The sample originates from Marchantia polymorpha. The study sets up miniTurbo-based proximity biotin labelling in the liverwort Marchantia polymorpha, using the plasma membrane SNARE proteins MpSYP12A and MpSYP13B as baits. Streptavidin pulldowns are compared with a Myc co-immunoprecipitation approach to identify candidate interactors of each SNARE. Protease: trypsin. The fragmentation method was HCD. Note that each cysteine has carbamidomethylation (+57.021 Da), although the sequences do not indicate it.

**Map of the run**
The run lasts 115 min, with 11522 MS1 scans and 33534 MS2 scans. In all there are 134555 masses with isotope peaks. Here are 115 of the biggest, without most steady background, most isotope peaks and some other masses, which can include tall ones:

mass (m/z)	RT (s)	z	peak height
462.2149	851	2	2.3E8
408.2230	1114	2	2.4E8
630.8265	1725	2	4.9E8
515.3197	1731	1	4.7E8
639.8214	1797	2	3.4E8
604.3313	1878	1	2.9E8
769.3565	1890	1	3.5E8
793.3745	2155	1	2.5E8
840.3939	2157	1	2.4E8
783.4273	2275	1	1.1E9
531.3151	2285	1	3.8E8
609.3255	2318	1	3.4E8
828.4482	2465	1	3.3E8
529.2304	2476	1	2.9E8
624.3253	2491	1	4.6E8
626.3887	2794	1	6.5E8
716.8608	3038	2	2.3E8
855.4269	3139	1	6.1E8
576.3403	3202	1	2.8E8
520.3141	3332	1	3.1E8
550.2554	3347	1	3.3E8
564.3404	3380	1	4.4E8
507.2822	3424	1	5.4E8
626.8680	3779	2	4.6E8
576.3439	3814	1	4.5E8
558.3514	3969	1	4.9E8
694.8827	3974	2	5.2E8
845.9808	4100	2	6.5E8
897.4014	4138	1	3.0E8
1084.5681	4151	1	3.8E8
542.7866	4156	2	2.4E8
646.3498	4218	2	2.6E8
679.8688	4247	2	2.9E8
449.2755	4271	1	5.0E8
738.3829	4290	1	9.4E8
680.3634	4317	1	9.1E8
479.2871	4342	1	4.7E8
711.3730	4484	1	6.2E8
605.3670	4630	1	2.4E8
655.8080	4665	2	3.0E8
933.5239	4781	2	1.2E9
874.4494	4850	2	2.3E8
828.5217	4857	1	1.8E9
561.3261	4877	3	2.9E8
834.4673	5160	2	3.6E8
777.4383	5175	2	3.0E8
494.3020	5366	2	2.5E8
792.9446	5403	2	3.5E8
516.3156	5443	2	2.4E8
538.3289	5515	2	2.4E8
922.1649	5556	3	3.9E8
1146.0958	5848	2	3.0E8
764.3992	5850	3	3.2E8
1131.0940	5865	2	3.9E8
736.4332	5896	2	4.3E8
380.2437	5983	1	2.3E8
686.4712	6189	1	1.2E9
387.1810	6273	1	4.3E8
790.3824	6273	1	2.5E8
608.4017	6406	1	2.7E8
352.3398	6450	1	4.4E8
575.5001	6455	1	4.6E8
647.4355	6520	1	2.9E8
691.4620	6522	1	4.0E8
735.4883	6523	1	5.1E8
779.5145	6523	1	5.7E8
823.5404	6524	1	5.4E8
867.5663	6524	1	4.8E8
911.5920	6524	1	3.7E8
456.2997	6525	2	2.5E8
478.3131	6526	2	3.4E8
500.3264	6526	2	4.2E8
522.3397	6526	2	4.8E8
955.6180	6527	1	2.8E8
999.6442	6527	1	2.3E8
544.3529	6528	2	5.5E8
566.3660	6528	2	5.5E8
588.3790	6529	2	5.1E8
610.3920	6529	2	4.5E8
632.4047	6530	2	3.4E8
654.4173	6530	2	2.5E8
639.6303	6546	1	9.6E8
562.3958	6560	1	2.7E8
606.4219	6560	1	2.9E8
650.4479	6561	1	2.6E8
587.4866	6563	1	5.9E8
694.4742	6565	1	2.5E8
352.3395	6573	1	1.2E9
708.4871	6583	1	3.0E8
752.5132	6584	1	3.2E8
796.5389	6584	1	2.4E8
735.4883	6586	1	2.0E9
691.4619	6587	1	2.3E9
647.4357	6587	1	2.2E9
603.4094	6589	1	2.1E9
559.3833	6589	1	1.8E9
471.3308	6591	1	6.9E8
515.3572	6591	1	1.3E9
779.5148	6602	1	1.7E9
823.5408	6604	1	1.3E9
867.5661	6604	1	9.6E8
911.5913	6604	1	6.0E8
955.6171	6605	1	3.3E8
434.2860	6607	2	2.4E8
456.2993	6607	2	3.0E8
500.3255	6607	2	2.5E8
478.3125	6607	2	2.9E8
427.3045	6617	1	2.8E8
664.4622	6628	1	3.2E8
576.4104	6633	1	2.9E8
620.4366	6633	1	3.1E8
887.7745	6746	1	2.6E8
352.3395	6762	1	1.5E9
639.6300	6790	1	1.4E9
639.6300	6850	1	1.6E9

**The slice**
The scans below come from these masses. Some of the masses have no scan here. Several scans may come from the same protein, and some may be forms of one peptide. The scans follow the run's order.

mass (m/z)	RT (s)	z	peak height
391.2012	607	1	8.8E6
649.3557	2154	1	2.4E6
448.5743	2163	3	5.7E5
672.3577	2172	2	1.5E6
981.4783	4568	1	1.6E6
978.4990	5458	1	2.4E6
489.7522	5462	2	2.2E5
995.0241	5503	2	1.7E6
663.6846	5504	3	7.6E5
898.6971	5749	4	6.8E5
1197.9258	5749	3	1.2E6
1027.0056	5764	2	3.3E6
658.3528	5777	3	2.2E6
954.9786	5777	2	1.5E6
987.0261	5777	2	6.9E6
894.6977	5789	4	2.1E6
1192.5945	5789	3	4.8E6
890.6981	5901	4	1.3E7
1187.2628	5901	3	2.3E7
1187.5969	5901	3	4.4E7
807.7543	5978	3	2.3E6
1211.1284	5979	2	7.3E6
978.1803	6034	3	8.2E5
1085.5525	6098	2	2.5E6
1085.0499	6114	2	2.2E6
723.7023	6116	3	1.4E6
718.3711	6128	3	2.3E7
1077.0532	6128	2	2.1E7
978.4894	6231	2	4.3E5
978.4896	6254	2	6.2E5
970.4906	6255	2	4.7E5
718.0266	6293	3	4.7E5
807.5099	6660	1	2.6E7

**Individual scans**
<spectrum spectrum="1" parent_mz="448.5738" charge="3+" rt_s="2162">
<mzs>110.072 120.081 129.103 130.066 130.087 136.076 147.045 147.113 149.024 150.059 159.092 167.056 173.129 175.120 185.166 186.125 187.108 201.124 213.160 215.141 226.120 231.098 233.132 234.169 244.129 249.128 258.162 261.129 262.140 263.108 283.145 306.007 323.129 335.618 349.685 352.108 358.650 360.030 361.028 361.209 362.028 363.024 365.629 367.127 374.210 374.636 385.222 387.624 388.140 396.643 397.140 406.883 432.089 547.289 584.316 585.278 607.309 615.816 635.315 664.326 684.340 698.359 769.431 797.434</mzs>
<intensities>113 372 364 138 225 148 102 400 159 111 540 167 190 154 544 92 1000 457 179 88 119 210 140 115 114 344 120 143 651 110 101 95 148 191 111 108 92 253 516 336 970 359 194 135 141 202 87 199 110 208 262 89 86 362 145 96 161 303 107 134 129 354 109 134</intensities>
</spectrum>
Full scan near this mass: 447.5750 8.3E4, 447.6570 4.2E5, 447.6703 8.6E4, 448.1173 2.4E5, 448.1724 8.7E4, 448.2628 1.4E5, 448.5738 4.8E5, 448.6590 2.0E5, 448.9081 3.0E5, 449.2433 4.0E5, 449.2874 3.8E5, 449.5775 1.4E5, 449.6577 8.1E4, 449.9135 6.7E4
Peak assignments: 147.113 y1 +K, 262.140 y2 +D, 361.209 y3 +V, 547.289 y4 +W, 615.816 y10(2+), 584.316 b5, 698.359 b6 +N, 349.685 b6(2+), 797.434 b7 +V, 129.103 y1-H2O, 130.087 y1-NH3, 244.129 y2-H2O, 607.309 y10-NH3(2+), 769.431 a7, 385.222 VWV internal, 159.092 immonium W
Peptide call: IQRGENVWVDK
Confidence: 0.99

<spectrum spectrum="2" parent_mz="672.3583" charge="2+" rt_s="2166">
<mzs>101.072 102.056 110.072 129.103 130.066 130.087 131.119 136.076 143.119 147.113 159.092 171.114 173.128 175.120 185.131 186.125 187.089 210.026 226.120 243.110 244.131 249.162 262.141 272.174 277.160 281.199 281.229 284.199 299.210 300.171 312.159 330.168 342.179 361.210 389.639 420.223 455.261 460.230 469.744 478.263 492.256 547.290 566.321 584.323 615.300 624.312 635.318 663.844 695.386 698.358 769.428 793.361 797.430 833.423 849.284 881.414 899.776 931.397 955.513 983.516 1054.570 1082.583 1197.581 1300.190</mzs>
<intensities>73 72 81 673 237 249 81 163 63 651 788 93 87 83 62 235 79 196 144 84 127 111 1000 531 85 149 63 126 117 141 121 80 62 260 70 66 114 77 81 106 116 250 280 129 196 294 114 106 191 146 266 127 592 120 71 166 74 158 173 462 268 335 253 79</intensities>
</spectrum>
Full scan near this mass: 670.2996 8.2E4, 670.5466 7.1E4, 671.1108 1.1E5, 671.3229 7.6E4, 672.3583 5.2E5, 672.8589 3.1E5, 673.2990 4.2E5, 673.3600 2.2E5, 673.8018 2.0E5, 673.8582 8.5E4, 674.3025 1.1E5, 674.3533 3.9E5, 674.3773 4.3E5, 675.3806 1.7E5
Same neutral mass as scan 1, at another charge and at about the same time. Recurring here: scan 1's b5, b6, b7, y1, y2, y3 and y4.
Peak assignments: 147.113 y1 +K, 262.141 y2 +D, 361.210 y3 +V, 547.290 y4 +W, 584.323 b5, 698.358 b6 +N, 797.430 b7 +V, 983.516 b8 +W, 492.256 b8(2+), 1082.583 b9 +V, 1197.581 b10 +D, 129.103 y1-H2O, 130.087 y1-NH3, 244.131 y2-H2O, 955.513 a8, 663.844 prec-NH3(2+), 101.072 immonium Q, 102.056 immonium E, 159.092 immonium W
Peptide call: IQRGENVWVDK
Confidence: 0.99

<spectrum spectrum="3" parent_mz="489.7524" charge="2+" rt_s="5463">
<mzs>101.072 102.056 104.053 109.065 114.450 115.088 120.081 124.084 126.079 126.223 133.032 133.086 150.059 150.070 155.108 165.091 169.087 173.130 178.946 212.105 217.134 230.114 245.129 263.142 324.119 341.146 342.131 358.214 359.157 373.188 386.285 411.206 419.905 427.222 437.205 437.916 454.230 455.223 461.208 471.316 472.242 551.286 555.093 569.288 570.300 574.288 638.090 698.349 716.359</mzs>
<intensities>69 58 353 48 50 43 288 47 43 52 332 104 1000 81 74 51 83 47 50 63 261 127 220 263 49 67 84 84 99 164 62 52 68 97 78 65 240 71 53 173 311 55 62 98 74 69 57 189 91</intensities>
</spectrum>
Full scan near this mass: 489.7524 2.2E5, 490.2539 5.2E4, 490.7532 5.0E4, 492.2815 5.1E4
Peak assignments: 150.059 y1 +M, 263.142 y2 +L, 230.114 b2 +QT, 359.157 b3 +E, 472.242 b4 +L, 569.288 b5 +P, 716.359 b6 +F, 212.105 b2-H2O, 341.146 b3-H2O, 342.131 b3-NH3, 454.230 b4-H2O, 551.286 b5-H2O, 698.349 b6-H2O, 101.072 a1, 217.134 PF-CO internal, 245.129 PF internal, 358.214 LPF internal, 102.056 immonium E, 104.053 immonium M, 120.081 immonium F
Peptide call: QTELPFLM
Confidence: 0.99

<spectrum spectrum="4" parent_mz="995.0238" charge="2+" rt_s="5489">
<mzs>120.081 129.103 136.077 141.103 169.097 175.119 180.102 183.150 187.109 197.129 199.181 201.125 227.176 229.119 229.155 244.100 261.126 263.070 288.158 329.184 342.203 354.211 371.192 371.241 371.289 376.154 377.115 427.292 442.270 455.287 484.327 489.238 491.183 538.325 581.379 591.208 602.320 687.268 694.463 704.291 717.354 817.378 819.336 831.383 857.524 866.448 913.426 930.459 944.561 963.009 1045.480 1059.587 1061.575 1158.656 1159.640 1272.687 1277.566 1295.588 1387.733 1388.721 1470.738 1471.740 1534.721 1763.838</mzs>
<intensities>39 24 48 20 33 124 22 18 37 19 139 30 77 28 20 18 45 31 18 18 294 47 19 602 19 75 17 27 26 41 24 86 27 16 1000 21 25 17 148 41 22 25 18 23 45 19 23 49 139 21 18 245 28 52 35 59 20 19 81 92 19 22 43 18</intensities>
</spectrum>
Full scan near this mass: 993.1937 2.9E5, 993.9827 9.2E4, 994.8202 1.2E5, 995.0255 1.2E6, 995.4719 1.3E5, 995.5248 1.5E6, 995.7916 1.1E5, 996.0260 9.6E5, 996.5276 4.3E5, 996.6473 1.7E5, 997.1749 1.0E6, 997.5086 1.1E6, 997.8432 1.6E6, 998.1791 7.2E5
Peak assignments: 175.119 y1 +R, 371.241 y3 +PV, 484.327 y4 +I, 581.379 y5 +P, 694.463 y6 +I, 857.524 y7 +Y, 944.561 y8 +S, 1059.587 y9 +D, 1158.656 y10 +V, 1272.687 y11 +N, 1387.733 y12 +D, 227.176 b2 +IL, 342.203 b3 +D, 455.287 b4 +L, 602.320 b5 +M(ox), 717.354 b6 +D, 831.383 b7 +N, 930.459 b8 +V, 1045.480 b9 +D, 1295.588 b11 +SY, 354.211 y3-NH3, 538.325 b5-CH4SO, 913.426 b8-NH3, 1277.566 b11-H2O, 199.181 a2, 427.292 a4, 197.129 PV internal, 201.125 LD-CO internal, 229.119 LD internal, 261.126 LM(ox) internal, 263.070 M(ox)D internal, 376.154 DLM(ox) internal, 377.115 M(ox)DN internal, 489.238 LDLM(ox) internal, 491.183 DLM(ox)D internal, 136.077 immonium Y
Peptide call: ILDLM(ox)DNVDSYIPIPVR
Confidence: 0.99

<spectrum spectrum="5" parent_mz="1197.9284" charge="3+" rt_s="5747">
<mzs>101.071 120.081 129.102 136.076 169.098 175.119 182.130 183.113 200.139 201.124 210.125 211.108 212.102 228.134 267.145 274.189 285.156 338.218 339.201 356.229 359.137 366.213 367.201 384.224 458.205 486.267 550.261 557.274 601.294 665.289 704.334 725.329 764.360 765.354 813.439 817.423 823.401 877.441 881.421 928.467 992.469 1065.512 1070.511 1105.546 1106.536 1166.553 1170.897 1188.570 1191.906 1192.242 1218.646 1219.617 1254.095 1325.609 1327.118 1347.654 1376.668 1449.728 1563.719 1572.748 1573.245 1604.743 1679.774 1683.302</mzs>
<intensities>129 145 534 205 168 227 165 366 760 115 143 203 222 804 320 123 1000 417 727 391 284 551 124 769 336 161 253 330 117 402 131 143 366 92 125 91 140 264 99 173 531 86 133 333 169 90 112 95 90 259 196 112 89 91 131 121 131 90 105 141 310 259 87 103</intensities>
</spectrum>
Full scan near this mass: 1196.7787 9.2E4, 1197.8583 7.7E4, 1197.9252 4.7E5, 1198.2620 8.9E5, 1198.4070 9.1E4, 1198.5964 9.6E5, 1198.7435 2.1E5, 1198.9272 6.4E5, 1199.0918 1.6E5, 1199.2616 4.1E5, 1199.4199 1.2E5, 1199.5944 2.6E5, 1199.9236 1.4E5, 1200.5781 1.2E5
Peak assignments: 175.119 y1 +R, 274.189 y2 +V, 550.261 y4 +M(ox)E, 665.289 y5 +D, 764.360 y6 +V, 877.441 y7 +L, 992.469 y8 +D, 1105.546 y9 +L, 1218.646 y10 +L, 1604.743 y27(2+), 228.134 b2 +QV, 285.156 b3 +G, 384.224 b4 +V, 486.267 y4-CH4SO, 601.294 y5-CH4SO, 928.467 y8-CH4SO, 210.125 b2-H2O, 211.108 b2-NH3, 267.145 b3-H2O, 366.213 b4-H2O, 367.201 b4-NH3, 725.329 b7-NH3, 823.401 b8-H2O, 101.071 a1, 200.139 a2, 356.229 a4, 1191.906 prec-H2O(3+), 1192.242 prec-NH3(3+), 212.102 PN internal, 359.137 PNM(ox) internal, 458.205 VPNM(ox) internal, 557.274 PNM(ox)VV internal, 120.081 immonium F
Peptide call: QVGVPNM(ox)VVFLNKEDQVDDTELLDLVDM(ox)EVR
Confidence: 0.90

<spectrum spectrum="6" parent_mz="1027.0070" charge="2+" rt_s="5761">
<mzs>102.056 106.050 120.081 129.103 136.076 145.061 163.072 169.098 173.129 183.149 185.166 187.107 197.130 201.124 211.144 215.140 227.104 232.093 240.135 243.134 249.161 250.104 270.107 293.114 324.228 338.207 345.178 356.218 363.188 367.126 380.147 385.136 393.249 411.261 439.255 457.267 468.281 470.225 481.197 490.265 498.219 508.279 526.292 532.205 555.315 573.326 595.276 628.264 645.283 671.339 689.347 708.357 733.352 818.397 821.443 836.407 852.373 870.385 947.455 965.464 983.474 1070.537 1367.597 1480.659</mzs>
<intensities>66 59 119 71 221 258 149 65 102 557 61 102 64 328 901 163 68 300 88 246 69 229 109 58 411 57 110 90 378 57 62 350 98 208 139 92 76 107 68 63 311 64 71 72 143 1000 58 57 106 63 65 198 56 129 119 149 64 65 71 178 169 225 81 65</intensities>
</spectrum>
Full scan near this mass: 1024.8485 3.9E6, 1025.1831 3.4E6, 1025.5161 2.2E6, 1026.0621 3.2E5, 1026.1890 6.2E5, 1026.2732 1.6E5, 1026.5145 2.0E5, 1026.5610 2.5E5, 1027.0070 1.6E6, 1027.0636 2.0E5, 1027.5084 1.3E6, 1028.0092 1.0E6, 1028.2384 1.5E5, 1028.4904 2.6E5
Peak assignments: 106.050 y1 +S, 163.072 y2 +G, 250.104 y3 +S, 363.188 y4 +I, 573.326 y6 +PI, 1070.537 y11, 243.134 b2 +EL, 356.218 b3 +L, 457.267 b4 +T, 836.407 b7 +SYE, 983.474 b8 +F, 1367.597 b12, 145.061 y2-H2O, 232.093 y3-H2O, 345.178 y4-H2O, 555.315 y6-H2O, 338.207 b3-H2O, 439.255 b4-H2O, 526.292 b5-H2O, 689.347 b6-H2O, 818.397 b7-H2O, 965.464 b8-H2O, 102.056 a1, 215.140 a2, 173.129 IS-CO internal, 183.149 IP-CO internal, 201.124 IS internal, 211.144 IP internal, 270.107 PGD internal, 293.114 YE internal, 324.228 IPI internal, 380.147 SYE internal, 385.136 PGDD internal, 411.261 PIIS internal, 468.281 PIISG internal, 481.197 TSYE internal, 498.219 PGDDI internal, 595.276 PGDDIP internal, 120.081 immonium F, 136.076 immonium Y
Peptide call: ELLTSYEFPGDDIPIISGS
Confidence: 0.99

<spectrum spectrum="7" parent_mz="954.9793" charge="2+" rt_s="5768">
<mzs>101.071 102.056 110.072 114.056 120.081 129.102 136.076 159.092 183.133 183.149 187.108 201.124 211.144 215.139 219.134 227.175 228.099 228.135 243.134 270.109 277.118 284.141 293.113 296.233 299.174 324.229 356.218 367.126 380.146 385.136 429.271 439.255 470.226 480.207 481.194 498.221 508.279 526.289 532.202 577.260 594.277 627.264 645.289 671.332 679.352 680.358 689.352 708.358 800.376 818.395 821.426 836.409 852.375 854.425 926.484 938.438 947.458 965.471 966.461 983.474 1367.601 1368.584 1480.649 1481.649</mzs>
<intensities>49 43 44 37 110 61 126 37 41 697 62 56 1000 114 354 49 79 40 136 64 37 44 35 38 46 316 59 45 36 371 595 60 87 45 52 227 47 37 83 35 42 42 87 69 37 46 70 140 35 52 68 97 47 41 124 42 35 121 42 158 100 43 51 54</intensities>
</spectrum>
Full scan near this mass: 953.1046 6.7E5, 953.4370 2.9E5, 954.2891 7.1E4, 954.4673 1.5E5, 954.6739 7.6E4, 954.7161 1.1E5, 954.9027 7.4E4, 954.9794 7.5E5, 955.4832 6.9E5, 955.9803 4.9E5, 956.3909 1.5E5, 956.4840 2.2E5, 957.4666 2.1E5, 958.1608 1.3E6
Relative to scan 6, the neutral mass is about 144.06 Da lighter. The peaks in common include that scan's b2, b3, b7, b8 and b12. Moved by the same mass: that scan's y4 to 219.134 (y2 here), y6 to 429.271 (y4 here), y11 to 926.484 (y9 here).
Peak assignments: 219.134 y2 +IS, 429.271 y4 +PI, 926.484 y9, 243.134 b2 +EL, 356.218 b3 +L, 836.409 b7, 983.474 b8 +F, 1367.601 b12, 201.124 y2-H2O, 439.255 b4-H2O, 526.289 b5-H2O, 689.352 b6-H2O, 818.395 b7-H2O, 965.471 b8-H2O, 102.056 a1, 215.139 a2, 270.109 PGD internal, 324.229 IPI internal, 380.146 SYE internal, 385.136 PGDD internal, 481.194 TSYE internal, 498.221 PGDDI internal, 120.081 immonium F, 136.076 immonium Y
Peptide call: ELLTSYEFPGDDIPIIS
Confidence: 0.90

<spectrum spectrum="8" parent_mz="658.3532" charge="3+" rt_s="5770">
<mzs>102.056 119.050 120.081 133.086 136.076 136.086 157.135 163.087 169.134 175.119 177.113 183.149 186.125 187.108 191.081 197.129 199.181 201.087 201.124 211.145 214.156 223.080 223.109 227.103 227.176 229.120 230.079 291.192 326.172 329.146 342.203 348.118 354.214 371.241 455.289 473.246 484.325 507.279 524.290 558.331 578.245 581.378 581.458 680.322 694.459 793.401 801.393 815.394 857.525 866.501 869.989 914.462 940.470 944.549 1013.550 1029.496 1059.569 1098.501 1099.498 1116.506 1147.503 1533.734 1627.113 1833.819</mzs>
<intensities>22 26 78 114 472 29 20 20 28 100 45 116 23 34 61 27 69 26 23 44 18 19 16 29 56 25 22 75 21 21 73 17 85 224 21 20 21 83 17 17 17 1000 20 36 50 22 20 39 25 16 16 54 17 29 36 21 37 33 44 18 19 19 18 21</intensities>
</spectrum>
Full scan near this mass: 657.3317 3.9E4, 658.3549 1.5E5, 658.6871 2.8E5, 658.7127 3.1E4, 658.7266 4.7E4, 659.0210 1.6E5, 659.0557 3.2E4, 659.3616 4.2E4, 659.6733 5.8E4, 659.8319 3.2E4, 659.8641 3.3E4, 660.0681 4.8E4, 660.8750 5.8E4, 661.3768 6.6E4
Relative to scan 4, the neutral mass is about 16.00 Da lighter. Recurring here: that scan's b4, y1, y3, y4, y5, y6, y7 and y8. Moved by the same mass: that scan's b7 to 815.394, b8 to 914.462, b9 to 1029.496.
Peak assignments: 175.119 y1 +R, 371.241 y3 +PV, 186.125 y3(2+), 484.325 y4 +I, 581.378 y5 +P, 291.192 y5(2+), 694.459 y6 +I, 857.525 y7 +Y, 944.549 y8 +S, 227.176 b2 +IL, 342.203 b3 +D, 455.289 b4 +L, 815.394 b7 +MDN, 914.462 b8 +V, 1029.496 b9 +D, 354.214 y3-NH3, 1098.501 b10-H2O, 1099.498 b10-NH3, 199.181 a2, 169.134 PV-CO internal, 183.149 IP-CO internal, 197.129 PV internal, 201.124 LD-CO internal, 211.145 IP internal, 229.120 LD internal, 230.079 DN internal, 329.146 DNV internal, 473.246 LDLM internal, 136.076 immonium Y
Peptide call: ILDLMDNVDSYIPIPVR
Confidence: 0.99

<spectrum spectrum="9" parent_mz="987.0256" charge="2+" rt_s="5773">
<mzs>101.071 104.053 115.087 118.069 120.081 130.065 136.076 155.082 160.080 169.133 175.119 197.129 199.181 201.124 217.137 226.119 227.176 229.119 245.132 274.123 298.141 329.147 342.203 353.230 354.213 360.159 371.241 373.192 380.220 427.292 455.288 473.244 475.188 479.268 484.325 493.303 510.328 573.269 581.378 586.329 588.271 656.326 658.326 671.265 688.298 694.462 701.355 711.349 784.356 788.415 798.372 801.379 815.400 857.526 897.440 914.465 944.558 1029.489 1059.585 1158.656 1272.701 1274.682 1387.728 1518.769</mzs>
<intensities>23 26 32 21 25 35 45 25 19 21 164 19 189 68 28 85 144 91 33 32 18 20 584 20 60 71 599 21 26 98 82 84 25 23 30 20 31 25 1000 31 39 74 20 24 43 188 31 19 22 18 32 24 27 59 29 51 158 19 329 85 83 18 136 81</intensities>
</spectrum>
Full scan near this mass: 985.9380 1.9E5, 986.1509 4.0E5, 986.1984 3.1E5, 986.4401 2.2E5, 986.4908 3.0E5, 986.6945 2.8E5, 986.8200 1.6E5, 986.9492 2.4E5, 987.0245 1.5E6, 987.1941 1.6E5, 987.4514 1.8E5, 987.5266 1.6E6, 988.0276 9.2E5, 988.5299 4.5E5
Same neutral mass as scan 8, in a different charge state and at about the same time. The peaks in common include that scan's b9, y1, y3, y4, y5, y6, y7 and y8.
Peak assignments: 175.119 y1 +R, 371.241 y3 +PV, 484.325 y4 +I, 581.378 y5 +P, 694.462 y6 +I, 857.526 y7 +Y, 944.558 y8 +S, 1059.585 y9 +D, 1158.656 y10 +V, 1272.701 y11 +N, 1387.728 y12 +D, 1518.769 y13 +M, 227.176 b2 +IL, 342.203 b3 +D, 455.288 b4 +L, 586.329 b5 +M, 701.355 b6 +D, 815.400 b7 +N, 914.465 b8 +V, 1029.489 b9 +D, 353.230 y3-H2O, 354.213 y3-NH3, 798.372 b7-NH3, 897.440 b8-NH3, 199.181 a2, 427.292 a4, 169.133 PV-CO internal, 197.129 PV internal, 201.124 LD-CO internal, 217.137 LM-CO internal, 229.119 LD internal, 245.132 LM internal, 329.147 DNV internal, 360.159 DLM internal, 473.244 LDLM internal, 475.188 DLMD internal, 104.053 immonium M, 136.076 immonium Y
Peptide call: ILDLMDNVDSYIPIPVR
Confidence: 0.99

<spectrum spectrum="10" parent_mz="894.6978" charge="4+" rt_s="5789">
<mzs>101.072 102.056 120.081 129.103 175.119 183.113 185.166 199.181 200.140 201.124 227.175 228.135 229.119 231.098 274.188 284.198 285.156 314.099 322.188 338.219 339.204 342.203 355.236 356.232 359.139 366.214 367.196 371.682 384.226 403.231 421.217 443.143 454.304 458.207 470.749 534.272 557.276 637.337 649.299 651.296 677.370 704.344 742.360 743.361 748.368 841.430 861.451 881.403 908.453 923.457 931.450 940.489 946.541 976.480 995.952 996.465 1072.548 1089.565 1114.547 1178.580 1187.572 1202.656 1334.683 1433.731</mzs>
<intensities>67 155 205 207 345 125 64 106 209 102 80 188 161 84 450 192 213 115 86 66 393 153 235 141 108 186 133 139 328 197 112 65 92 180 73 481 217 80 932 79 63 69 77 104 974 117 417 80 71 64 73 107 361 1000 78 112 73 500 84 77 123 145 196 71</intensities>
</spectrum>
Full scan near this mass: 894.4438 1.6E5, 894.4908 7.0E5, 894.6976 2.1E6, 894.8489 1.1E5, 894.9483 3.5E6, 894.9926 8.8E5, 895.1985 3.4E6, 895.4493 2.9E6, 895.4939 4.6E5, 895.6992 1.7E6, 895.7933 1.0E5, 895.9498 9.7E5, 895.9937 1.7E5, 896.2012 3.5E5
Against scan 5, the neutral mass is about 16.00 Da lighter. Shared peaks include scan 5's b2, b3, b4, y1 and y2. Moved by the same mass: scan 5's y4 to 534.272, y5 to 649.299, y6 to 748.368, y7 to 861.451, y8 to 976.480.
Peak assignments: 175.119 y1 +R, 274.188 y2 +V, 403.231 y3 +E, 534.272 y4 +M, 649.299 y5 +D, 748.368 y6 +V, 861.451 y7 +L, 976.480 y8 +D, 1089.565 y9 +L, 1202.656 y10 +L, 228.135 b2 +QV, 285.156 b3 +G, 384.226 b4 +V, 742.360 b7 +PNM(ox), 841.430 b8 +V, 940.489 b9 +V, 1187.572 b21(2+), 366.214 b4-H2O, 367.196 b4-NH3, 101.072 a1, 200.140 a2, 356.232 a4, 199.181 LL-CO internal, 201.124 LD-CO internal, 227.175 LL internal, 229.119 LD internal, 231.098 TE internal, 342.203 LLD internal, 359.139 PNM(ox) internal, 458.207 VPNM(ox) internal, 557.276 PNM(ox)VV internal, 704.344 PNM(ox)VVF internal, 102.056 immonium E, 120.081 immonium F
Peptide call: QVGVPNM(ox)VVFLNKEDQVDDTELLDLVDMEVR
Confidence: 0.99

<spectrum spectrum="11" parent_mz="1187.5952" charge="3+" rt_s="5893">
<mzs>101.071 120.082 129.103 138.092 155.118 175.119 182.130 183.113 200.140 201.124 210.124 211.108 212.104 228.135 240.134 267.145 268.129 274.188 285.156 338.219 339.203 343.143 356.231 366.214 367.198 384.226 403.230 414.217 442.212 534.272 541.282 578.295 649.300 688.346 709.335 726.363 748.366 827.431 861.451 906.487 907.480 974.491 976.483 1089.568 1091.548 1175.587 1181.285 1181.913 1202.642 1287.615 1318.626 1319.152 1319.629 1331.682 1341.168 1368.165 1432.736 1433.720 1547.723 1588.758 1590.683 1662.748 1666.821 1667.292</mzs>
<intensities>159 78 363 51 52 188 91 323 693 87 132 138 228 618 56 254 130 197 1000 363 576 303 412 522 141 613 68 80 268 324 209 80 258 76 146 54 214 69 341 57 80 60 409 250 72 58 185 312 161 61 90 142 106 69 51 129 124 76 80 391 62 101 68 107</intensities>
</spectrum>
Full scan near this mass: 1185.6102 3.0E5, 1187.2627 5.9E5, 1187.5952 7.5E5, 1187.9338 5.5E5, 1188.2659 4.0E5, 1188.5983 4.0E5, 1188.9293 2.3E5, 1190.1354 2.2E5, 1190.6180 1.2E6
Peak assignments: 175.119 y1 +R, 274.188 y2 +V, 403.230 y3 +E, 534.272 y4 +M, 649.300 y5 +D, 748.366 y6 +V, 861.451 y7 +L, 976.483 y8 +D, 1089.568 y9 +L, 1202.642 y10 +L, 1331.682 y11 +E, 1432.736 y12 +T, 1368.165 y23(2+), 1666.821 y29(2+), 228.135 b2 +QV, 285.156 b3 +G, 384.226 b4 +V, 726.363 b7 +PNM, 210.124 b2-H2O, 211.108 b2-NH3, 267.145 b3-H2O, 268.129 b3-NH3, 366.214 b4-H2O, 367.198 b4-NH3, 578.295 b6-NH3, 709.335 b7-NH3, 906.487 b9-H2O, 907.480 b9-NH3, 827.431 b15-NH3(2+), 1341.168 b24-H2O(2+), 101.071 a1, 200.140 a2, 356.231 a4, 212.104 PN internal, 343.143 PNM internal, 442.212 VPNM internal, 541.282 PNMVV internal, 688.346 PNMVVF internal, 120.082 immonium F
Peptide call: QVGVPNMVVFLNKEDQVDDTELLDLVDMEVR selected as M+1
Confidence: 0.99

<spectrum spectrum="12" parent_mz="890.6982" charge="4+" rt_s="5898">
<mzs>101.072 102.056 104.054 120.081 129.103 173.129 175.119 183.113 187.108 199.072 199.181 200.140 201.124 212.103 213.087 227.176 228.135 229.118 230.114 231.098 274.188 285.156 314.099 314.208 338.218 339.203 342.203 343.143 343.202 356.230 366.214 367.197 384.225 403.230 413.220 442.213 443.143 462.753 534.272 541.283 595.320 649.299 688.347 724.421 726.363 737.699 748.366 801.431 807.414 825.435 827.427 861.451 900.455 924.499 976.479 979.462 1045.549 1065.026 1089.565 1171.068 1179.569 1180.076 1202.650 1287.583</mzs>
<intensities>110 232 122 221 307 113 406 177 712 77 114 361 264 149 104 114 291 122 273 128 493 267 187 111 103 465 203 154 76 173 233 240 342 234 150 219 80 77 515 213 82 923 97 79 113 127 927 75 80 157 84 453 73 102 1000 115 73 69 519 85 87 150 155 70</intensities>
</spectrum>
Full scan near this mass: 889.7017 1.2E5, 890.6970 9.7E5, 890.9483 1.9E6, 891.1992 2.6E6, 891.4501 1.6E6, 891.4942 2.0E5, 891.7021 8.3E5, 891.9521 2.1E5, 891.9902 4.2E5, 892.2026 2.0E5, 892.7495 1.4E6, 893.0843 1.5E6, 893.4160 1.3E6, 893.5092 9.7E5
Relative to scan 10, this peptide measures about 16.00 Da lighter. The peaks in common include that scan's y3, y4, y5, y6, y7, y8, y9 and y10. Shifted by that mass, divided by the ion's charge: scan 10's b7 to 726.363, b8 to 825.435, b9 to 924.499, b21(2+) to 1179.569.
Peak assignments: 175.119 y1 +R, 274.188 y2 +V, 403.230 y3 +E, 534.272 y4 +M, 649.299 y5 +D, 748.366 y6 +V, 861.451 y7 +L, 976.479 y8 +D, 1089.565 y9 +L, 1202.650 y10 +L, 228.135 b2 +QV, 285.156 b3 +G, 384.225 b4 +V, 595.320 b6 +PN, 726.363 b7 +M, 825.435 b8 +V, 924.499 b9 +V, 1179.569 b21(2+), 366.214 b4-H2O, 367.197 b4-NH3, 807.414 b8-H2O, 827.427 b15-NH3(2+), 101.072 a1, 200.140 a2, 356.230 a4, 199.181 LL-CO internal, 201.124 LD-CO internal, 212.103 PN internal, 213.087 TE-H2O internal, 227.176 LL internal, 229.118 LD internal, 231.098 TE internal, 342.203 LLD internal, 343.143 PNM internal, 442.213 VPNM internal, 541.283 PNMVV internal, 688.347 PNMVVF internal, 102.056 immonium E, 104.054 immonium M, 120.081 immonium F, 1180.076 b21(2+) M+1
Peptide call: QVGVPNMVVFLNKEDQVDDTELLDLVDMEVR
Confidence: 0.99

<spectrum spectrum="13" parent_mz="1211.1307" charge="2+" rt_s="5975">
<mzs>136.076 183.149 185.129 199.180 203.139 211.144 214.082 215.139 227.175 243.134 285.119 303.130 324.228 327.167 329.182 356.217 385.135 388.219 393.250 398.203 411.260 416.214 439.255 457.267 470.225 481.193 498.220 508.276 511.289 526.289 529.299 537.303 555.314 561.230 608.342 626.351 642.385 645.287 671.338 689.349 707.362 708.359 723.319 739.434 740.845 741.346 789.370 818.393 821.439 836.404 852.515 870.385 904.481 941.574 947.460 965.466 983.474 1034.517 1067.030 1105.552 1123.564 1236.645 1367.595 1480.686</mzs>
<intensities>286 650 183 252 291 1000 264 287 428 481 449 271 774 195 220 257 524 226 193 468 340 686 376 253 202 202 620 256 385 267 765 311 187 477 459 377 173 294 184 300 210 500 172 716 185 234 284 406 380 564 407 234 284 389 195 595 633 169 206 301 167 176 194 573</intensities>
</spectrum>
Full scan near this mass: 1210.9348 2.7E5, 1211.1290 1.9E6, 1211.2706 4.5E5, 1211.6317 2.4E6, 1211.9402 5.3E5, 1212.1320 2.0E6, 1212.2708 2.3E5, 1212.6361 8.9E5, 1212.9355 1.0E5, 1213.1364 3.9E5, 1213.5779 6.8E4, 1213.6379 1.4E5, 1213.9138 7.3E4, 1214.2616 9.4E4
Compared with scan 6, this peptide measures about 368.25 Da heavier. The peaks in common include that scan's b2, b3, b4, b7, b8 and b12. Moved by the same mass: that scan's y6 to 941.574 (y10 here).
Peak assignments: 203.139 y2 +LA, 941.574 y10, 243.134 b2 +EL, 356.217 b3 +L, 457.267 b4 +T, 707.362 b6 +SY, 836.404 b7 +E, 983.474 b8 +F, 1367.595 b12, 1480.686 b13 +I, 185.129 y2-H2O, 439.255 b4-H2O, 526.289 b5-H2O, 689.349 b6-H2O, 818.393 b7-H2O, 965.466 b8-H2O, 215.139 a2, 303.130 SGSA internal, 324.228 IPI internal, 329.182 GSAL internal, 385.135 PGDD internal, 411.260 PIIS internal, 481.193 TSYE internal, 498.220 PGDDI internal, 555.314 PIISGS internal, 136.076 immonium Y
Peptide call: ELLTSYEFPGDDIPIISGSALLA
Confidence: 0.90

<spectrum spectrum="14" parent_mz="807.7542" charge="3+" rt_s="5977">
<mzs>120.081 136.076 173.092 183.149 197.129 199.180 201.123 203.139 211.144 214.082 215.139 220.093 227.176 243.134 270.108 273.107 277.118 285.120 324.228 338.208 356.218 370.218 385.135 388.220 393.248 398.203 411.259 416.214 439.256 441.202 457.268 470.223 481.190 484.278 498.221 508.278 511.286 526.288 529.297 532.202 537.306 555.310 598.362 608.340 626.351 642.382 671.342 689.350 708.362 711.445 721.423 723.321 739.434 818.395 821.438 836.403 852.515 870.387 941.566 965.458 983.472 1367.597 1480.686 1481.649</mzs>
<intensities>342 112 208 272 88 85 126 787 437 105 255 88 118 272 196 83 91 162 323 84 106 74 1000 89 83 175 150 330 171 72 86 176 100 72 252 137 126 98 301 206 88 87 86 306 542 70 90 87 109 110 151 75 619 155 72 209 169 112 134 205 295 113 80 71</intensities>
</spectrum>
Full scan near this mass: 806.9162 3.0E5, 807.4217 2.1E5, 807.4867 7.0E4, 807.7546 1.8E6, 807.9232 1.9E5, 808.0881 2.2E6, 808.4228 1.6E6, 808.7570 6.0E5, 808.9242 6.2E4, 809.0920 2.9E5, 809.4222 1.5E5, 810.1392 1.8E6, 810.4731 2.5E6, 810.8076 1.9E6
The same neutral mass as scan 13, in a different charge state and at about the same time. Recurring here: that scan's b3, b4, b7, b8, b12, b13, y2 and y10.
Peak assignments: 203.139 y2 +LA, 941.566 y10, 243.134 b2 +EL, 356.218 b3 +L, 457.268 b4 +T, 836.403 b7 +SYE, 983.472 b8 +F, 1367.597 b12, 1480.686 b13 +I, 338.208 b3-H2O, 439.256 b4-H2O, 526.288 b5-H2O, 689.350 b6-H2O, 818.395 b7-H2O, 965.458 b8-H2O, 215.139 a2, 270.108 PGD internal, 324.228 IPI internal, 385.135 PGDD internal, 411.259 PIIS internal, 481.190 TSYE internal, 498.221 PGDDI internal, 555.310 PIISGS internal, 120.081 immonium F, 136.076 immonium Y
Peptide call: ELLTSYEFPGDDIPIISGSALLA
Confidence: 0.90

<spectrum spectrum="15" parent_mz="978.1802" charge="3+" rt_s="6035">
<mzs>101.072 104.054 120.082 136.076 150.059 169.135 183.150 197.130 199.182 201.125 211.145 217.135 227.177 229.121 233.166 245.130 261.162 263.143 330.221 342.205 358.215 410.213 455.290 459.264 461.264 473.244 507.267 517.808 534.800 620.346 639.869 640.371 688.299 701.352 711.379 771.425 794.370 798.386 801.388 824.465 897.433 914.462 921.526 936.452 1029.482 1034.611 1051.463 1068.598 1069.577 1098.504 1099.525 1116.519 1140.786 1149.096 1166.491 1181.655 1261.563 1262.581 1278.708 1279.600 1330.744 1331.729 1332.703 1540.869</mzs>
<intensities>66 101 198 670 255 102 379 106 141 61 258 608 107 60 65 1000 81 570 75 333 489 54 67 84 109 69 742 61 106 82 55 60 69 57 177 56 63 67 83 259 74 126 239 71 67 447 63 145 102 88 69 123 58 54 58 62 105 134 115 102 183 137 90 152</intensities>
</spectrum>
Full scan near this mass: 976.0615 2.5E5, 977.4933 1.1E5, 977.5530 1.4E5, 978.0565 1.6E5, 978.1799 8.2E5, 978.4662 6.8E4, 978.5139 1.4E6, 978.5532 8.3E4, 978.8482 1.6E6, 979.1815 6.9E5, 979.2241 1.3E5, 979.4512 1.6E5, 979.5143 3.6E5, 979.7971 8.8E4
Relative to scan 8, this peptide measures about 959.48 Da heavier. Recurring here: that scan's b2, b3, b4, b8 and b9. Moved by the same mass: that scan's y3 to 1330.744 (y11 here), y5 to 1540.869 (y13 here).
Peak assignments: 150.059 y1 +M, 263.143 y2 +L, 410.213 y3 +F, 507.267 y4 +P, 620.346 y5 +L, 1330.744 y11, 1540.869 y13 +PI, 227.177 b2 +IL, 342.205 b3 +D, 455.290 b4 +L, 701.352 b6 +MD, 914.462 b8 +NV, 1029.482 b9 +D, 1116.519 b10 +S, 1279.600 b11 +Y, 798.386 b7-NH3, 897.433 b8-NH3, 1098.504 b10-H2O, 1099.525 b10-NH3, 1261.563 b11-H2O, 1262.581 b11-NH3, 199.182 a2, 169.135 PV-CO internal, 183.150 IP-CO internal, 197.130 PV internal, 201.125 LD-CO internal, 211.145 IP internal, 217.135 PF-CO internal, 229.121 LD internal, 233.166 FL-CO internal, 245.130 PF internal, 261.162 FL internal, 358.215 LPF internal, 473.244 LDLM internal, 711.379 PVRQTE internal, 101.072 immonium Q, 104.054 immonium M, 120.082 immonium F, 136.076 immonium Y
Peptide call: ILDLMDNVDSYIPIPVRQTELPFLM
Confidence: 0.99

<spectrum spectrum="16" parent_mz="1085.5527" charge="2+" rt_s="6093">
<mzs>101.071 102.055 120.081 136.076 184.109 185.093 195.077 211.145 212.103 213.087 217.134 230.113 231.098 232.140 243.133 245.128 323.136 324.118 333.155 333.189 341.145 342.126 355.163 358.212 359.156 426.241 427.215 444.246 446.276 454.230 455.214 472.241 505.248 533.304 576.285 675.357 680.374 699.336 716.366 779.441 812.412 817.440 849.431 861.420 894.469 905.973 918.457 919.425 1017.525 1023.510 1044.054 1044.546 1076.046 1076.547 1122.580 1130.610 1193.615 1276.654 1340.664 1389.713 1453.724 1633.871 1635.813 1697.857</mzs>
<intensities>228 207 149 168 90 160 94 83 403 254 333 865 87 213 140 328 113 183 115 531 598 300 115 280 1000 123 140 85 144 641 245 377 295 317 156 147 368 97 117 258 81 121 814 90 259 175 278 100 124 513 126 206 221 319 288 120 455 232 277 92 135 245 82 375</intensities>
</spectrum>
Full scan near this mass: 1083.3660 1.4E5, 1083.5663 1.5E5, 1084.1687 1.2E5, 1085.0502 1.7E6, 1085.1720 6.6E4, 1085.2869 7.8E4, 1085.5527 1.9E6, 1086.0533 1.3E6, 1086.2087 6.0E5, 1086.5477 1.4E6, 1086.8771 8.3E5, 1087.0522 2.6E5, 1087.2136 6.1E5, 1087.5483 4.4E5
Peak assignments: 232.140 y2 +GR, 333.189 y3 +T, 446.276 y4 +I, 533.304 y5 +S, 680.374 y6 +F, 779.441 y7 +V, 894.469 y8 +D, 1023.510 y9 +E, 1122.580 y10 +V, 1193.615 y11 +A, 1453.724 y13 +LM(ox), 1697.857 y15 +PF, 849.431 y15(2+), 905.973 y16(2+) +L, 230.113 b2 +QT, 359.156 b3 +E, 472.241 b4 +L, 716.366 b6 +PF, 1276.654 y12-CH4SO, 212.103 b2-H2O, 213.087 b2-NH3, 341.145 b3-H2O, 342.126 b3-NH3, 454.230 b4-H2O, 455.214 b4-NH3, 699.336 b6-NH3, 812.412 b7-NH3, 101.071 a1, 444.246 a4, 1076.046 prec-H2O(2+), 211.145 LP internal, 217.134 PF-CO internal, 231.098 TE internal, 243.133 EL internal, 245.128 PF internal, 358.212 LPF internal, 505.248 PFLM(ox) internal, 576.285 PFLM(ox)A internal, 675.357 PFLM(ox)AV internal, 102.055 immonium E, 120.081 immonium F, 1076.547 prec-H2O(2+) M+1
Peptide call: QTELPFLM(ox)AVEDVFSITGR selected as M+1
Confidence: 0.99

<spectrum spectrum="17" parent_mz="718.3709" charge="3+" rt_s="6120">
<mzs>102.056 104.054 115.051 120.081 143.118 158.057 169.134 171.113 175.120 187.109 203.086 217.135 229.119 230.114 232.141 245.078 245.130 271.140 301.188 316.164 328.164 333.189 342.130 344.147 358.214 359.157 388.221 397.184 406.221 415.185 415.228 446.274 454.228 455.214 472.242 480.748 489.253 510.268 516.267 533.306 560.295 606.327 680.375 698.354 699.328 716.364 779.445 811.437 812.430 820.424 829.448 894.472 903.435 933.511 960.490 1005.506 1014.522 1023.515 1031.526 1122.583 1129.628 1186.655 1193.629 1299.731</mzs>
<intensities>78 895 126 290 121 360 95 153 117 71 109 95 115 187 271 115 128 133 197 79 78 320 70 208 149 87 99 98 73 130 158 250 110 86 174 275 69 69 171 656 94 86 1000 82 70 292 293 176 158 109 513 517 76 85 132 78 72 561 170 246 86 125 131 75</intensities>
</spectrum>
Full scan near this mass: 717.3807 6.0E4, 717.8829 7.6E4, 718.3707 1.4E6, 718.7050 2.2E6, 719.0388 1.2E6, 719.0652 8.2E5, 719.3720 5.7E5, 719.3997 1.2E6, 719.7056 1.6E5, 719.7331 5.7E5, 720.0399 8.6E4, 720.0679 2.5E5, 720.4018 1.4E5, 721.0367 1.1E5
Relative to scan 3, this peptide measures about 1174.60 Da heavier. The peaks in common include scan 3's b2, b3, b4 and b6.
Peak assignments: 175.120 y1 +R, 232.141 y2 +G, 333.189 y3 +T, 446.274 y4 +I, 533.306 y5 +S, 680.375 y6 +F, 779.445 y7 +V, 894.472 y8 +D, 1023.515 y9 +E, 1122.583 y10 +V, 1193.629 y11 +A, 230.114 b2 +QT, 359.157 b3 +E, 472.242 b4 +L, 716.364 b6 +PF, 829.448 b7 +L, 960.490 b8 +M, 1031.526 b9 +A, 316.164 y3-NH3, 1005.506 y9-H2O, 342.130 b3-NH3, 454.228 b4-H2O, 455.214 b4-NH3, 698.354 b6-H2O, 811.437 b7-H2O, 812.430 b7-NH3, 143.118 AV-CO internal, 171.113 AV internal, 203.086 MA internal, 217.135 PF-CO internal, 229.119 VE internal, 245.078 ED internal, 245.130 PF internal, 344.147 VED internal, 358.214 LPF internal, 415.185 AVED internal, 489.253 PFLM internal, 560.295 PFLMA internal, 102.056 immonium E, 104.054 immonium M, 120.081 immonium F
Peptide call: QTELPFLMAVEDVFSITGR
Confidence: 0.99

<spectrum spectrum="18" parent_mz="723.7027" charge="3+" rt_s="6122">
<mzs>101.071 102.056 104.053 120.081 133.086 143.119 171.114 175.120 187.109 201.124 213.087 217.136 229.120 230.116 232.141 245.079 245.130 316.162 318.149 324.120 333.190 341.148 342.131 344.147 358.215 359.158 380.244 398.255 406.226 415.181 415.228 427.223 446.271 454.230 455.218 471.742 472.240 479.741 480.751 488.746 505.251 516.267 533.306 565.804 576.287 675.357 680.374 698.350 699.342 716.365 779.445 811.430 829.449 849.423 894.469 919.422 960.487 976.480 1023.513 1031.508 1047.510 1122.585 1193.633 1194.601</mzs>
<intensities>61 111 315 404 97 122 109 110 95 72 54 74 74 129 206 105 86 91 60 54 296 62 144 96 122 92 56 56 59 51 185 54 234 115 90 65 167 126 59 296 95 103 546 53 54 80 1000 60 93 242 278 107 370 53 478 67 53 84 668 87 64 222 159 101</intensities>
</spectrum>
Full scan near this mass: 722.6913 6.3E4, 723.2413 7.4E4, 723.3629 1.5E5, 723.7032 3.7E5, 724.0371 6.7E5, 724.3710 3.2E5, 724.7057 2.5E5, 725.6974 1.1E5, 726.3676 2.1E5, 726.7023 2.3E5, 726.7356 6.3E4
Compared with scan 17, this peptide measures about 16.00 Da heavier. Shared peaks include scan 17's y4, y5, y6, y7, y8, y9, y10 and y11. Moved by the same mass: that scan's b8 to 976.480, b9 to 1047.510.
Peak assignments: 175.120 y1 +R, 232.141 y2 +G, 333.190 y3 +T, 446.271 y4 +I, 533.306 y5 +S, 680.374 y6 +F, 779.445 y7 +V, 894.469 y8 +D, 1023.513 y9 +E, 1122.585 y10 +V, 1193.633 y11 +A, 849.423 y15(2+), 230.116 b2 +QT, 359.158 b3 +E, 472.240 b4 +L, 716.365 b6 +PF, 829.449 b7 +L, 976.480 b8 +M(ox), 1047.510 b9 +A, 316.162 y3-NH3, 213.087 b2-NH3, 341.148 b3-H2O, 342.131 b3-NH3, 454.230 b4-H2O, 455.218 b4-NH3, 698.350 b6-H2O, 699.342 b6-NH3, 811.430 b7-H2O, 101.071 a1, 143.119 AV-CO internal, 171.114 AV internal, 201.124 SI internal, 217.136 PF-CO internal, 229.120 VE internal, 245.079 ED internal, 245.130 PF internal, 318.149 M(ox)AV internal, 344.147 VED internal, 358.215 LPF internal, 415.181 AVED internal, 505.251 PFLM(ox) internal, 576.287 PFLM(ox)A internal, 675.357 PFLM(ox)AV internal, 102.056 immonium E, 104.053 immonium M, 120.081 immonium F
Peptide call: QTELPFLM(ox)AVEDVFSITGR
Confidence: 0.99

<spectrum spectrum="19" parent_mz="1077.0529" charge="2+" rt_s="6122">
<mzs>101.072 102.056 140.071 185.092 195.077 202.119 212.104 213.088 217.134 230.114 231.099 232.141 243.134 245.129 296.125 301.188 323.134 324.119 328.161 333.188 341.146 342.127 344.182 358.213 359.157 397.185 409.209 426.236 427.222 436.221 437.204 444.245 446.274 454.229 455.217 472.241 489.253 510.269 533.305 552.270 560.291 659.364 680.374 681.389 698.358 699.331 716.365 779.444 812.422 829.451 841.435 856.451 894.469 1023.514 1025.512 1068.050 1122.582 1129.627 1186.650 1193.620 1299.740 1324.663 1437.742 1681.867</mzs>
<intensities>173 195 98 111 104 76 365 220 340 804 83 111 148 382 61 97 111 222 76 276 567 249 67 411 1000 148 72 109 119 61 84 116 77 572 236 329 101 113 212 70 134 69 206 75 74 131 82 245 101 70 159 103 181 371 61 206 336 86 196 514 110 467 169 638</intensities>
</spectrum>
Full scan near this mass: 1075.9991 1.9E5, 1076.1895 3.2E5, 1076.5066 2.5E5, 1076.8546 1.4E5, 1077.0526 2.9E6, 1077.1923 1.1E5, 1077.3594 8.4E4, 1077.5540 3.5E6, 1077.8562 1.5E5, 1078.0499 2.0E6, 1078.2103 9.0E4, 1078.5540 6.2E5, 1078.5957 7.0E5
The same neutral mass as scan 17, at another charge and at about the same time. Shared peaks include that scan's y4, y5, y6, y7, y8, y9, y10 and y11.
Peak assignments: 232.141 y2 +GR, 333.188 y3 +T, 446.274 y4 +I, 533.305 y5 +S, 680.374 y6 +F, 779.444 y7 +V, 894.469 y8 +D, 1023.514 y9 +E, 1122.582 y10 +V, 1193.620 y11 +A, 1324.663 y12 +M, 1437.742 y13 +L, 1681.867 y15 +PF, 841.435 y15(2+), 230.114 b2 +QT, 359.157 b3 +E, 472.241 b4 +L, 716.365 b6 +PF, 829.451 b7 +L, 212.104 b2-H2O, 213.088 b2-NH3, 341.146 b3-H2O, 342.127 b3-NH3, 454.229 b4-H2O, 455.217 b4-NH3, 552.270 b5-NH3, 698.358 b6-H2O, 699.331 b6-NH3, 812.422 b7-NH3, 101.072 a1, 202.119 a2, 444.245 a4, 1068.050 prec-H2O(2+), 217.134 PF-CO internal, 231.099 TE internal, 243.134 EL internal, 245.129 PF internal, 344.182 TEL internal, 358.213 LPF internal, 489.253 PFLM internal, 560.291 PFLMA internal, 659.364 PFLMAV internal, 102.056 immonium E
Peptide call: QTELPFLMAVEDVFSITGR
Confidence: 0.99

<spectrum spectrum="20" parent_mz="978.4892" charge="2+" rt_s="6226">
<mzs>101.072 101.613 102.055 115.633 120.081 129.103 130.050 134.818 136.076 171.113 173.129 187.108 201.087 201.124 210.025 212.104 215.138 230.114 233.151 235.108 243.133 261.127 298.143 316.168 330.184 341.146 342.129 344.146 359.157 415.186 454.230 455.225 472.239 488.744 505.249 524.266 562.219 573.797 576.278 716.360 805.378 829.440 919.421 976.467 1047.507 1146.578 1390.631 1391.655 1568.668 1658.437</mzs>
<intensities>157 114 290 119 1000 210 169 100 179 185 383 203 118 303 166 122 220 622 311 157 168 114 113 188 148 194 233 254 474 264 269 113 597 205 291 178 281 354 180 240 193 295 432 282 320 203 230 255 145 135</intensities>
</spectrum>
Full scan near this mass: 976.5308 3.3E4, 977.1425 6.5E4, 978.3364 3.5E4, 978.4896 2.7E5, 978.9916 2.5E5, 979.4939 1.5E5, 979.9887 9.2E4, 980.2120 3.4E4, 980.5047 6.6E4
Relative to scan 18, this peptide measures about 213.12 Da lighter. Recurring here: scan 18's b2, b3, b4, b6, b7, b8 and b9. Shifted by that mass: scan 18's y4 to 233.151 (y2 here).
Peak assignments: 233.151 y2 +IT, 230.114 b2 +QT, 359.157 b3 +E, 472.239 b4 +L, 716.360 b6 +PF, 829.440 b7 +L, 976.467 b8 +M(ox), 1047.507 b9 +A, 1146.578 b10 +V, 1390.631 b12 +ED, 102.055 y1-H2O, 215.138 y2-H2O, 212.104 b2-H2O, 341.146 b3-H2O, 342.129 b3-NH3, 454.230 b4-H2O, 101.072 a1, 171.113 AV internal, 173.129 SI-CO internal, 201.124 SI internal, 235.108 FS internal, 243.133 EL internal, 261.127 LM(ox) internal, 344.146 VED internal, 505.249 PFLM(ox) internal, 120.081 immonium F
Peptide call: QTELPFLM(ox)AVEDVFSIT
Confidence: 0.99

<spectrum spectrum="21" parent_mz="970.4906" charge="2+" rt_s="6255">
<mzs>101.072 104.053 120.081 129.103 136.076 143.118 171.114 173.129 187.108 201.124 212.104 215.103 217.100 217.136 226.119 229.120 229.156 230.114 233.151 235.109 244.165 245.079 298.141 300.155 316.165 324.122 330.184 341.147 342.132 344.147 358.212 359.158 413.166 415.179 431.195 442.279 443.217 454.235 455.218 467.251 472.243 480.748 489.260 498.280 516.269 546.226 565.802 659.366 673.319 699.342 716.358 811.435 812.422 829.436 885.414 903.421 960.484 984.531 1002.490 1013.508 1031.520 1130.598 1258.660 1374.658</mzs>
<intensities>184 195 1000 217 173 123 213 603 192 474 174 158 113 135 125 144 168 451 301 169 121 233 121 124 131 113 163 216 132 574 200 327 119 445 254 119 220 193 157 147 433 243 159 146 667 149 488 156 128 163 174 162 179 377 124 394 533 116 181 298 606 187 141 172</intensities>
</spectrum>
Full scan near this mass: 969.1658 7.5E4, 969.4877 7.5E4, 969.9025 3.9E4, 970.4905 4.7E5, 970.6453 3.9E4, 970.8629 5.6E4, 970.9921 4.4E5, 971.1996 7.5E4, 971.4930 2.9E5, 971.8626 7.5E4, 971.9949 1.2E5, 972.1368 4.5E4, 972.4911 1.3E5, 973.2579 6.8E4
Against scan 20, this peptide measures about 16.00 Da lighter. Recurring here: scan 20's b2, b3, b4, b6, b7 and y2. Shifted by that mass: that scan's b8 to 960.484, b9 to 1031.520, b10 to 1130.598, b12 to 1374.658.
Peak assignments: 233.151 y2 +IT, 467.251 y4 +FS, 230.114 b2 +QT, 359.158 b3 +E, 472.243 b4 +L, 716.358 b6 +PF, 829.436 b7 +L, 960.484 b8 +M, 1031.520 b9 +A, 1130.598 b10 +V, 1374.658 b12 +ED, 212.104 b2-H2O, 341.147 b3-H2O, 342.132 b3-NH3, 454.235 b4-H2O, 455.218 b4-NH3, 699.342 b6-NH3, 811.435 b7-H2O, 812.422 b7-NH3, 1013.508 b9-H2O, 101.072 a1, 143.118 AV-CO internal, 171.114 AV internal, 173.129 SI-CO internal, 187.108 DV-CO internal, 201.124 SI internal, 215.103 DV internal, 217.100 FS-H2O internal, 229.120 VE internal, 235.109 FS internal, 245.079 ED internal, 300.155 AVE internal, 344.147 VED internal, 358.212 LPF internal, 431.195 MAVE internal, 443.217 VEDV internal, 104.053 immonium M, 120.081 immonium F
Peptide call: QTELPFLMAVEDVFSIT
Confidence: 0.99

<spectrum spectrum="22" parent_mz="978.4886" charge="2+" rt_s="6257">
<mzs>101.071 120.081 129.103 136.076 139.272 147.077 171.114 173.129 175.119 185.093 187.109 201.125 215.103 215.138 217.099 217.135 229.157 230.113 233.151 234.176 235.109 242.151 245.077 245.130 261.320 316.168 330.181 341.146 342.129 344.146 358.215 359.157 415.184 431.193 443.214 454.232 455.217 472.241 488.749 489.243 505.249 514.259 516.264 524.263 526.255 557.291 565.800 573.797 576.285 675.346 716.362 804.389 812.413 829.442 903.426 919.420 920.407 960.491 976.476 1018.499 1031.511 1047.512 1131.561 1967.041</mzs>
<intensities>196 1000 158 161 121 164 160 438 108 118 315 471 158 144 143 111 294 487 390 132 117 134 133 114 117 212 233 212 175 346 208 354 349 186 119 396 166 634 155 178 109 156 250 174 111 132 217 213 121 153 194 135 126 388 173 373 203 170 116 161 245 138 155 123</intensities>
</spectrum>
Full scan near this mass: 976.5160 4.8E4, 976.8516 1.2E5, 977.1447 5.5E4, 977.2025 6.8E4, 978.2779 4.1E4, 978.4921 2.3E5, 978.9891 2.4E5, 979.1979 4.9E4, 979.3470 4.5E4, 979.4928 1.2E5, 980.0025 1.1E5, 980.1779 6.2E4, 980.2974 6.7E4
The same precursor as scan 20. Recurring here: that scan's b2, b3, b4, b6, b7, b8, b9 and y2.
Peak assignments: 233.151 y2 +IT, 230.113 b2 +QT, 359.157 b3 +E, 472.241 b4 +L, 716.362 b6 +PF, 829.442 b7 +L, 976.476 b8 +M(ox), 1047.512 b9 +A, 215.138 y2-H2O, 341.146 b3-H2O, 342.129 b3-NH3, 454.232 b4-H2O, 455.217 b4-NH3, 812.413 b7-NH3, 101.071 a1, 344.146 VED internal, 358.215 LPF internal, 415.184 AVED internal, 443.214 VEDV internal, 505.249 PFLM(ox) internal, 576.285 PFLM(ox)A internal, 120.081 immonium F
Peptide call: QTELPFLM(ox)AVEDVFSIT
Confidence: 0.99

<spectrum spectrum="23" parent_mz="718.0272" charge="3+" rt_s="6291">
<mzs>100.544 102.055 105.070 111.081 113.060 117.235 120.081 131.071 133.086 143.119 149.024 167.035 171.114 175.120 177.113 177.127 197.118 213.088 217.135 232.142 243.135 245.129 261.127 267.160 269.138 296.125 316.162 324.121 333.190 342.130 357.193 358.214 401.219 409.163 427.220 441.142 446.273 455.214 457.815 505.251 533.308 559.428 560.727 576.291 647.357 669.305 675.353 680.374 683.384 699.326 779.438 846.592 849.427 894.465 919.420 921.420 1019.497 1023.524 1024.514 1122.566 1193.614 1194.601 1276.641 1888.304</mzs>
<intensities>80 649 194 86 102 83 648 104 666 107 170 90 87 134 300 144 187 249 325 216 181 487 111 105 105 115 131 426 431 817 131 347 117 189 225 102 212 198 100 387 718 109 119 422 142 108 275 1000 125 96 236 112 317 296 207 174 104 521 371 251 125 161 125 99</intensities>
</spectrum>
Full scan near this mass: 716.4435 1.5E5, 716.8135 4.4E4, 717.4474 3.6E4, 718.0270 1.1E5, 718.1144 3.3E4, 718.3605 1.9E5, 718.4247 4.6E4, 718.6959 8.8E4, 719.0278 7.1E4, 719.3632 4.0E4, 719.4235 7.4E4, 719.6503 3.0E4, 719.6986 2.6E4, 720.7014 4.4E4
Compared with scan 18, the neutral mass is about 17.03 Da lighter. Shared peaks include that scan's y5, y6, y7, y8, y9, y10, y11 and y15(2+). Moved by the same mass: scan 18's b2 to 213.088, b3 to 342.130, b4 to 455.214, b6 to 699.326.
Peak assignments: 175.120 y1 +R, 232.142 y2 +G, 333.190 y3 +T, 446.273 y4 +I, 533.308 y5 +S, 267.160 y5(2+), 680.374 y6 +F, 779.438 y7 +V, 894.465 y8 +D, 1023.524 y9 +E, 1122.566 y10 +V, 1193.614 y11 +A, 849.427 y15(2+), 213.088 b2 +(pyro)-QT, 342.130 b3 +E, 455.214 b4 +L, 699.326 b6 +PF, 316.162 y3-NH3, 324.121 b3-H2O, 1194.601 b11-CH4SO, 427.220 a4, 143.119 AV-CO internal, 171.114 AV internal, 217.135 PF-CO internal, 243.135 EL internal, 245.129 PF internal, 261.127 LM(ox) internal, 358.214 LPF internal, 505.251 PFLM(ox) internal, 675.353 PFLM(ox)AV internal, 102.055 immonium E, 120.081 immonium F
Peptide call: (pyro)-QTELPFLM(ox)AVEDVFSITGR
Confidence: 0.99

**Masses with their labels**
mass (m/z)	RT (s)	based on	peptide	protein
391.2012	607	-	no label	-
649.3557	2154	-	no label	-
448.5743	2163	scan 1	IQRGENVWVDK	Elongation factor Tu (A0A176VVX8)
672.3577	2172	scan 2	IQRGENVWVDK	Elongation factor Tu (A0A176VVX8)
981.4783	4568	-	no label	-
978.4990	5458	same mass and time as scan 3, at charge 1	QTELPFLM	Elongation factor Tu (A0A176VVX8)
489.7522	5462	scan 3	QTELPFLM	Elongation factor Tu (A0A176VVX8)
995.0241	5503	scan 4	ILDLM(ox)DNVDSYIPIPVR	Elongation factor Tu (A0A176VVX8)
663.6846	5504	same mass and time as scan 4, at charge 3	ILDLM(ox)DNVDSYIPIPVR	Elongation factor Tu (A0A176VVX8)
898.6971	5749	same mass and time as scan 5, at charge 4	QVGVPNM(ox)VVFLNKEDQVDDTELLDLVDM(ox)EVR	Elongation factor Tu (A0A176VVX8)
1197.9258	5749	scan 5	QVGVPNM(ox)VVFLNKEDQVDDTELLDLVDM(ox)EVR	Elongation factor Tu (A0A176VVX8)
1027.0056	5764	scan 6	ELLTSYEFPGDDIPIISGS	Elongation factor Tu (A0A176VVX8)
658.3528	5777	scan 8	ILDLMDNVDSYIPIPVR	Elongation factor Tu (A0A176VVX8)
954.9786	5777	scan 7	ELLTSYEFPGDDIPIIS	Elongation factor Tu (A0A176VVX8)
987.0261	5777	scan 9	ILDLMDNVDSYIPIPVR	Elongation factor Tu (A0A176VVX8)
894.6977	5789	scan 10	QVGVPNM(ox)VVFLNKEDQVDDTELLDLVDMEVR	Elongation factor Tu (A0A176VVX8)
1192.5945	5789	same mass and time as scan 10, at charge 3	QVGVPNM(ox)VVFLNKEDQVDDTELLDLVDMEVR	Elongation factor Tu (A0A176VVX8)
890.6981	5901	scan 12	QVGVPNMVVFLNKEDQVDDTELLDLVDMEVR	Elongation factor Tu (A0A176VVX8)
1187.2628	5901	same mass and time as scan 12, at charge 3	QVGVPNMVVFLNKEDQVDDTELLDLVDMEVR	Elongation factor Tu (A0A176VVX8)
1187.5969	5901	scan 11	QVGVPNMVVFLNKEDQVDDTELLDLVDMEVR selected as M+1	Elongation factor Tu (A0A176VVX8)
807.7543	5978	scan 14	ELLTSYEFPGDDIPIISGSALLA	Elongation factor Tu (A0A176VVX8)
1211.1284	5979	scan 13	ELLTSYEFPGDDIPIISGSALLA	Elongation factor Tu (A0A176VVX8)
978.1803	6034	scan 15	ILDLMDNVDSYIPIPVRQTELPFLM	Elongation factor Tu (A0A176VVX8)
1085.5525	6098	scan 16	QTELPFLM(ox)AVEDVFSITGR selected as M+1	Elongation factor Tu (A0A176VVX8)
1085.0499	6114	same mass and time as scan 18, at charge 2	QTELPFLM(ox)AVEDVFSITGR	Elongation factor Tu (A0A176VVX8)
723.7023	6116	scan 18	QTELPFLM(ox)AVEDVFSITGR	Elongation factor Tu (A0A176VVX8)
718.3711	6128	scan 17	QTELPFLMAVEDVFSITGR	Elongation factor Tu (A0A176VVX8)
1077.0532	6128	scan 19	QTELPFLMAVEDVFSITGR	Elongation factor Tu (A0A176VVX8)
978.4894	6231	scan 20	QTELPFLM(ox)AVEDVFSIT	Elongation factor Tu (A0A176VVX8)
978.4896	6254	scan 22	QTELPFLM(ox)AVEDVFSIT	Elongation factor Tu (A0A176VVX8)
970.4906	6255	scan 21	QTELPFLMAVEDVFSIT	Elongation factor Tu (A0A176VVX8)
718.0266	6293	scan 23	(pyro)-QTELPFLM(ox)AVEDVFSITGR	Elongation factor Tu (A0A176VVX8)
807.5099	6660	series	likely an ethoxylated polymer, one of a series with steps of C2H4O	-

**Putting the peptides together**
- Scans 1, 2, 3, 4, 5, 6, 7, 8, 9, 10, 11, 12, 13, 14, 15, 16, 17, 18, 19, 20, 21, 22 and 23: 10 peptides of Elongation factor Tu (AXG93_1052s1180, A0A176VVX8). These scans cover residues 237-290 and 300-346 of its 521 residues.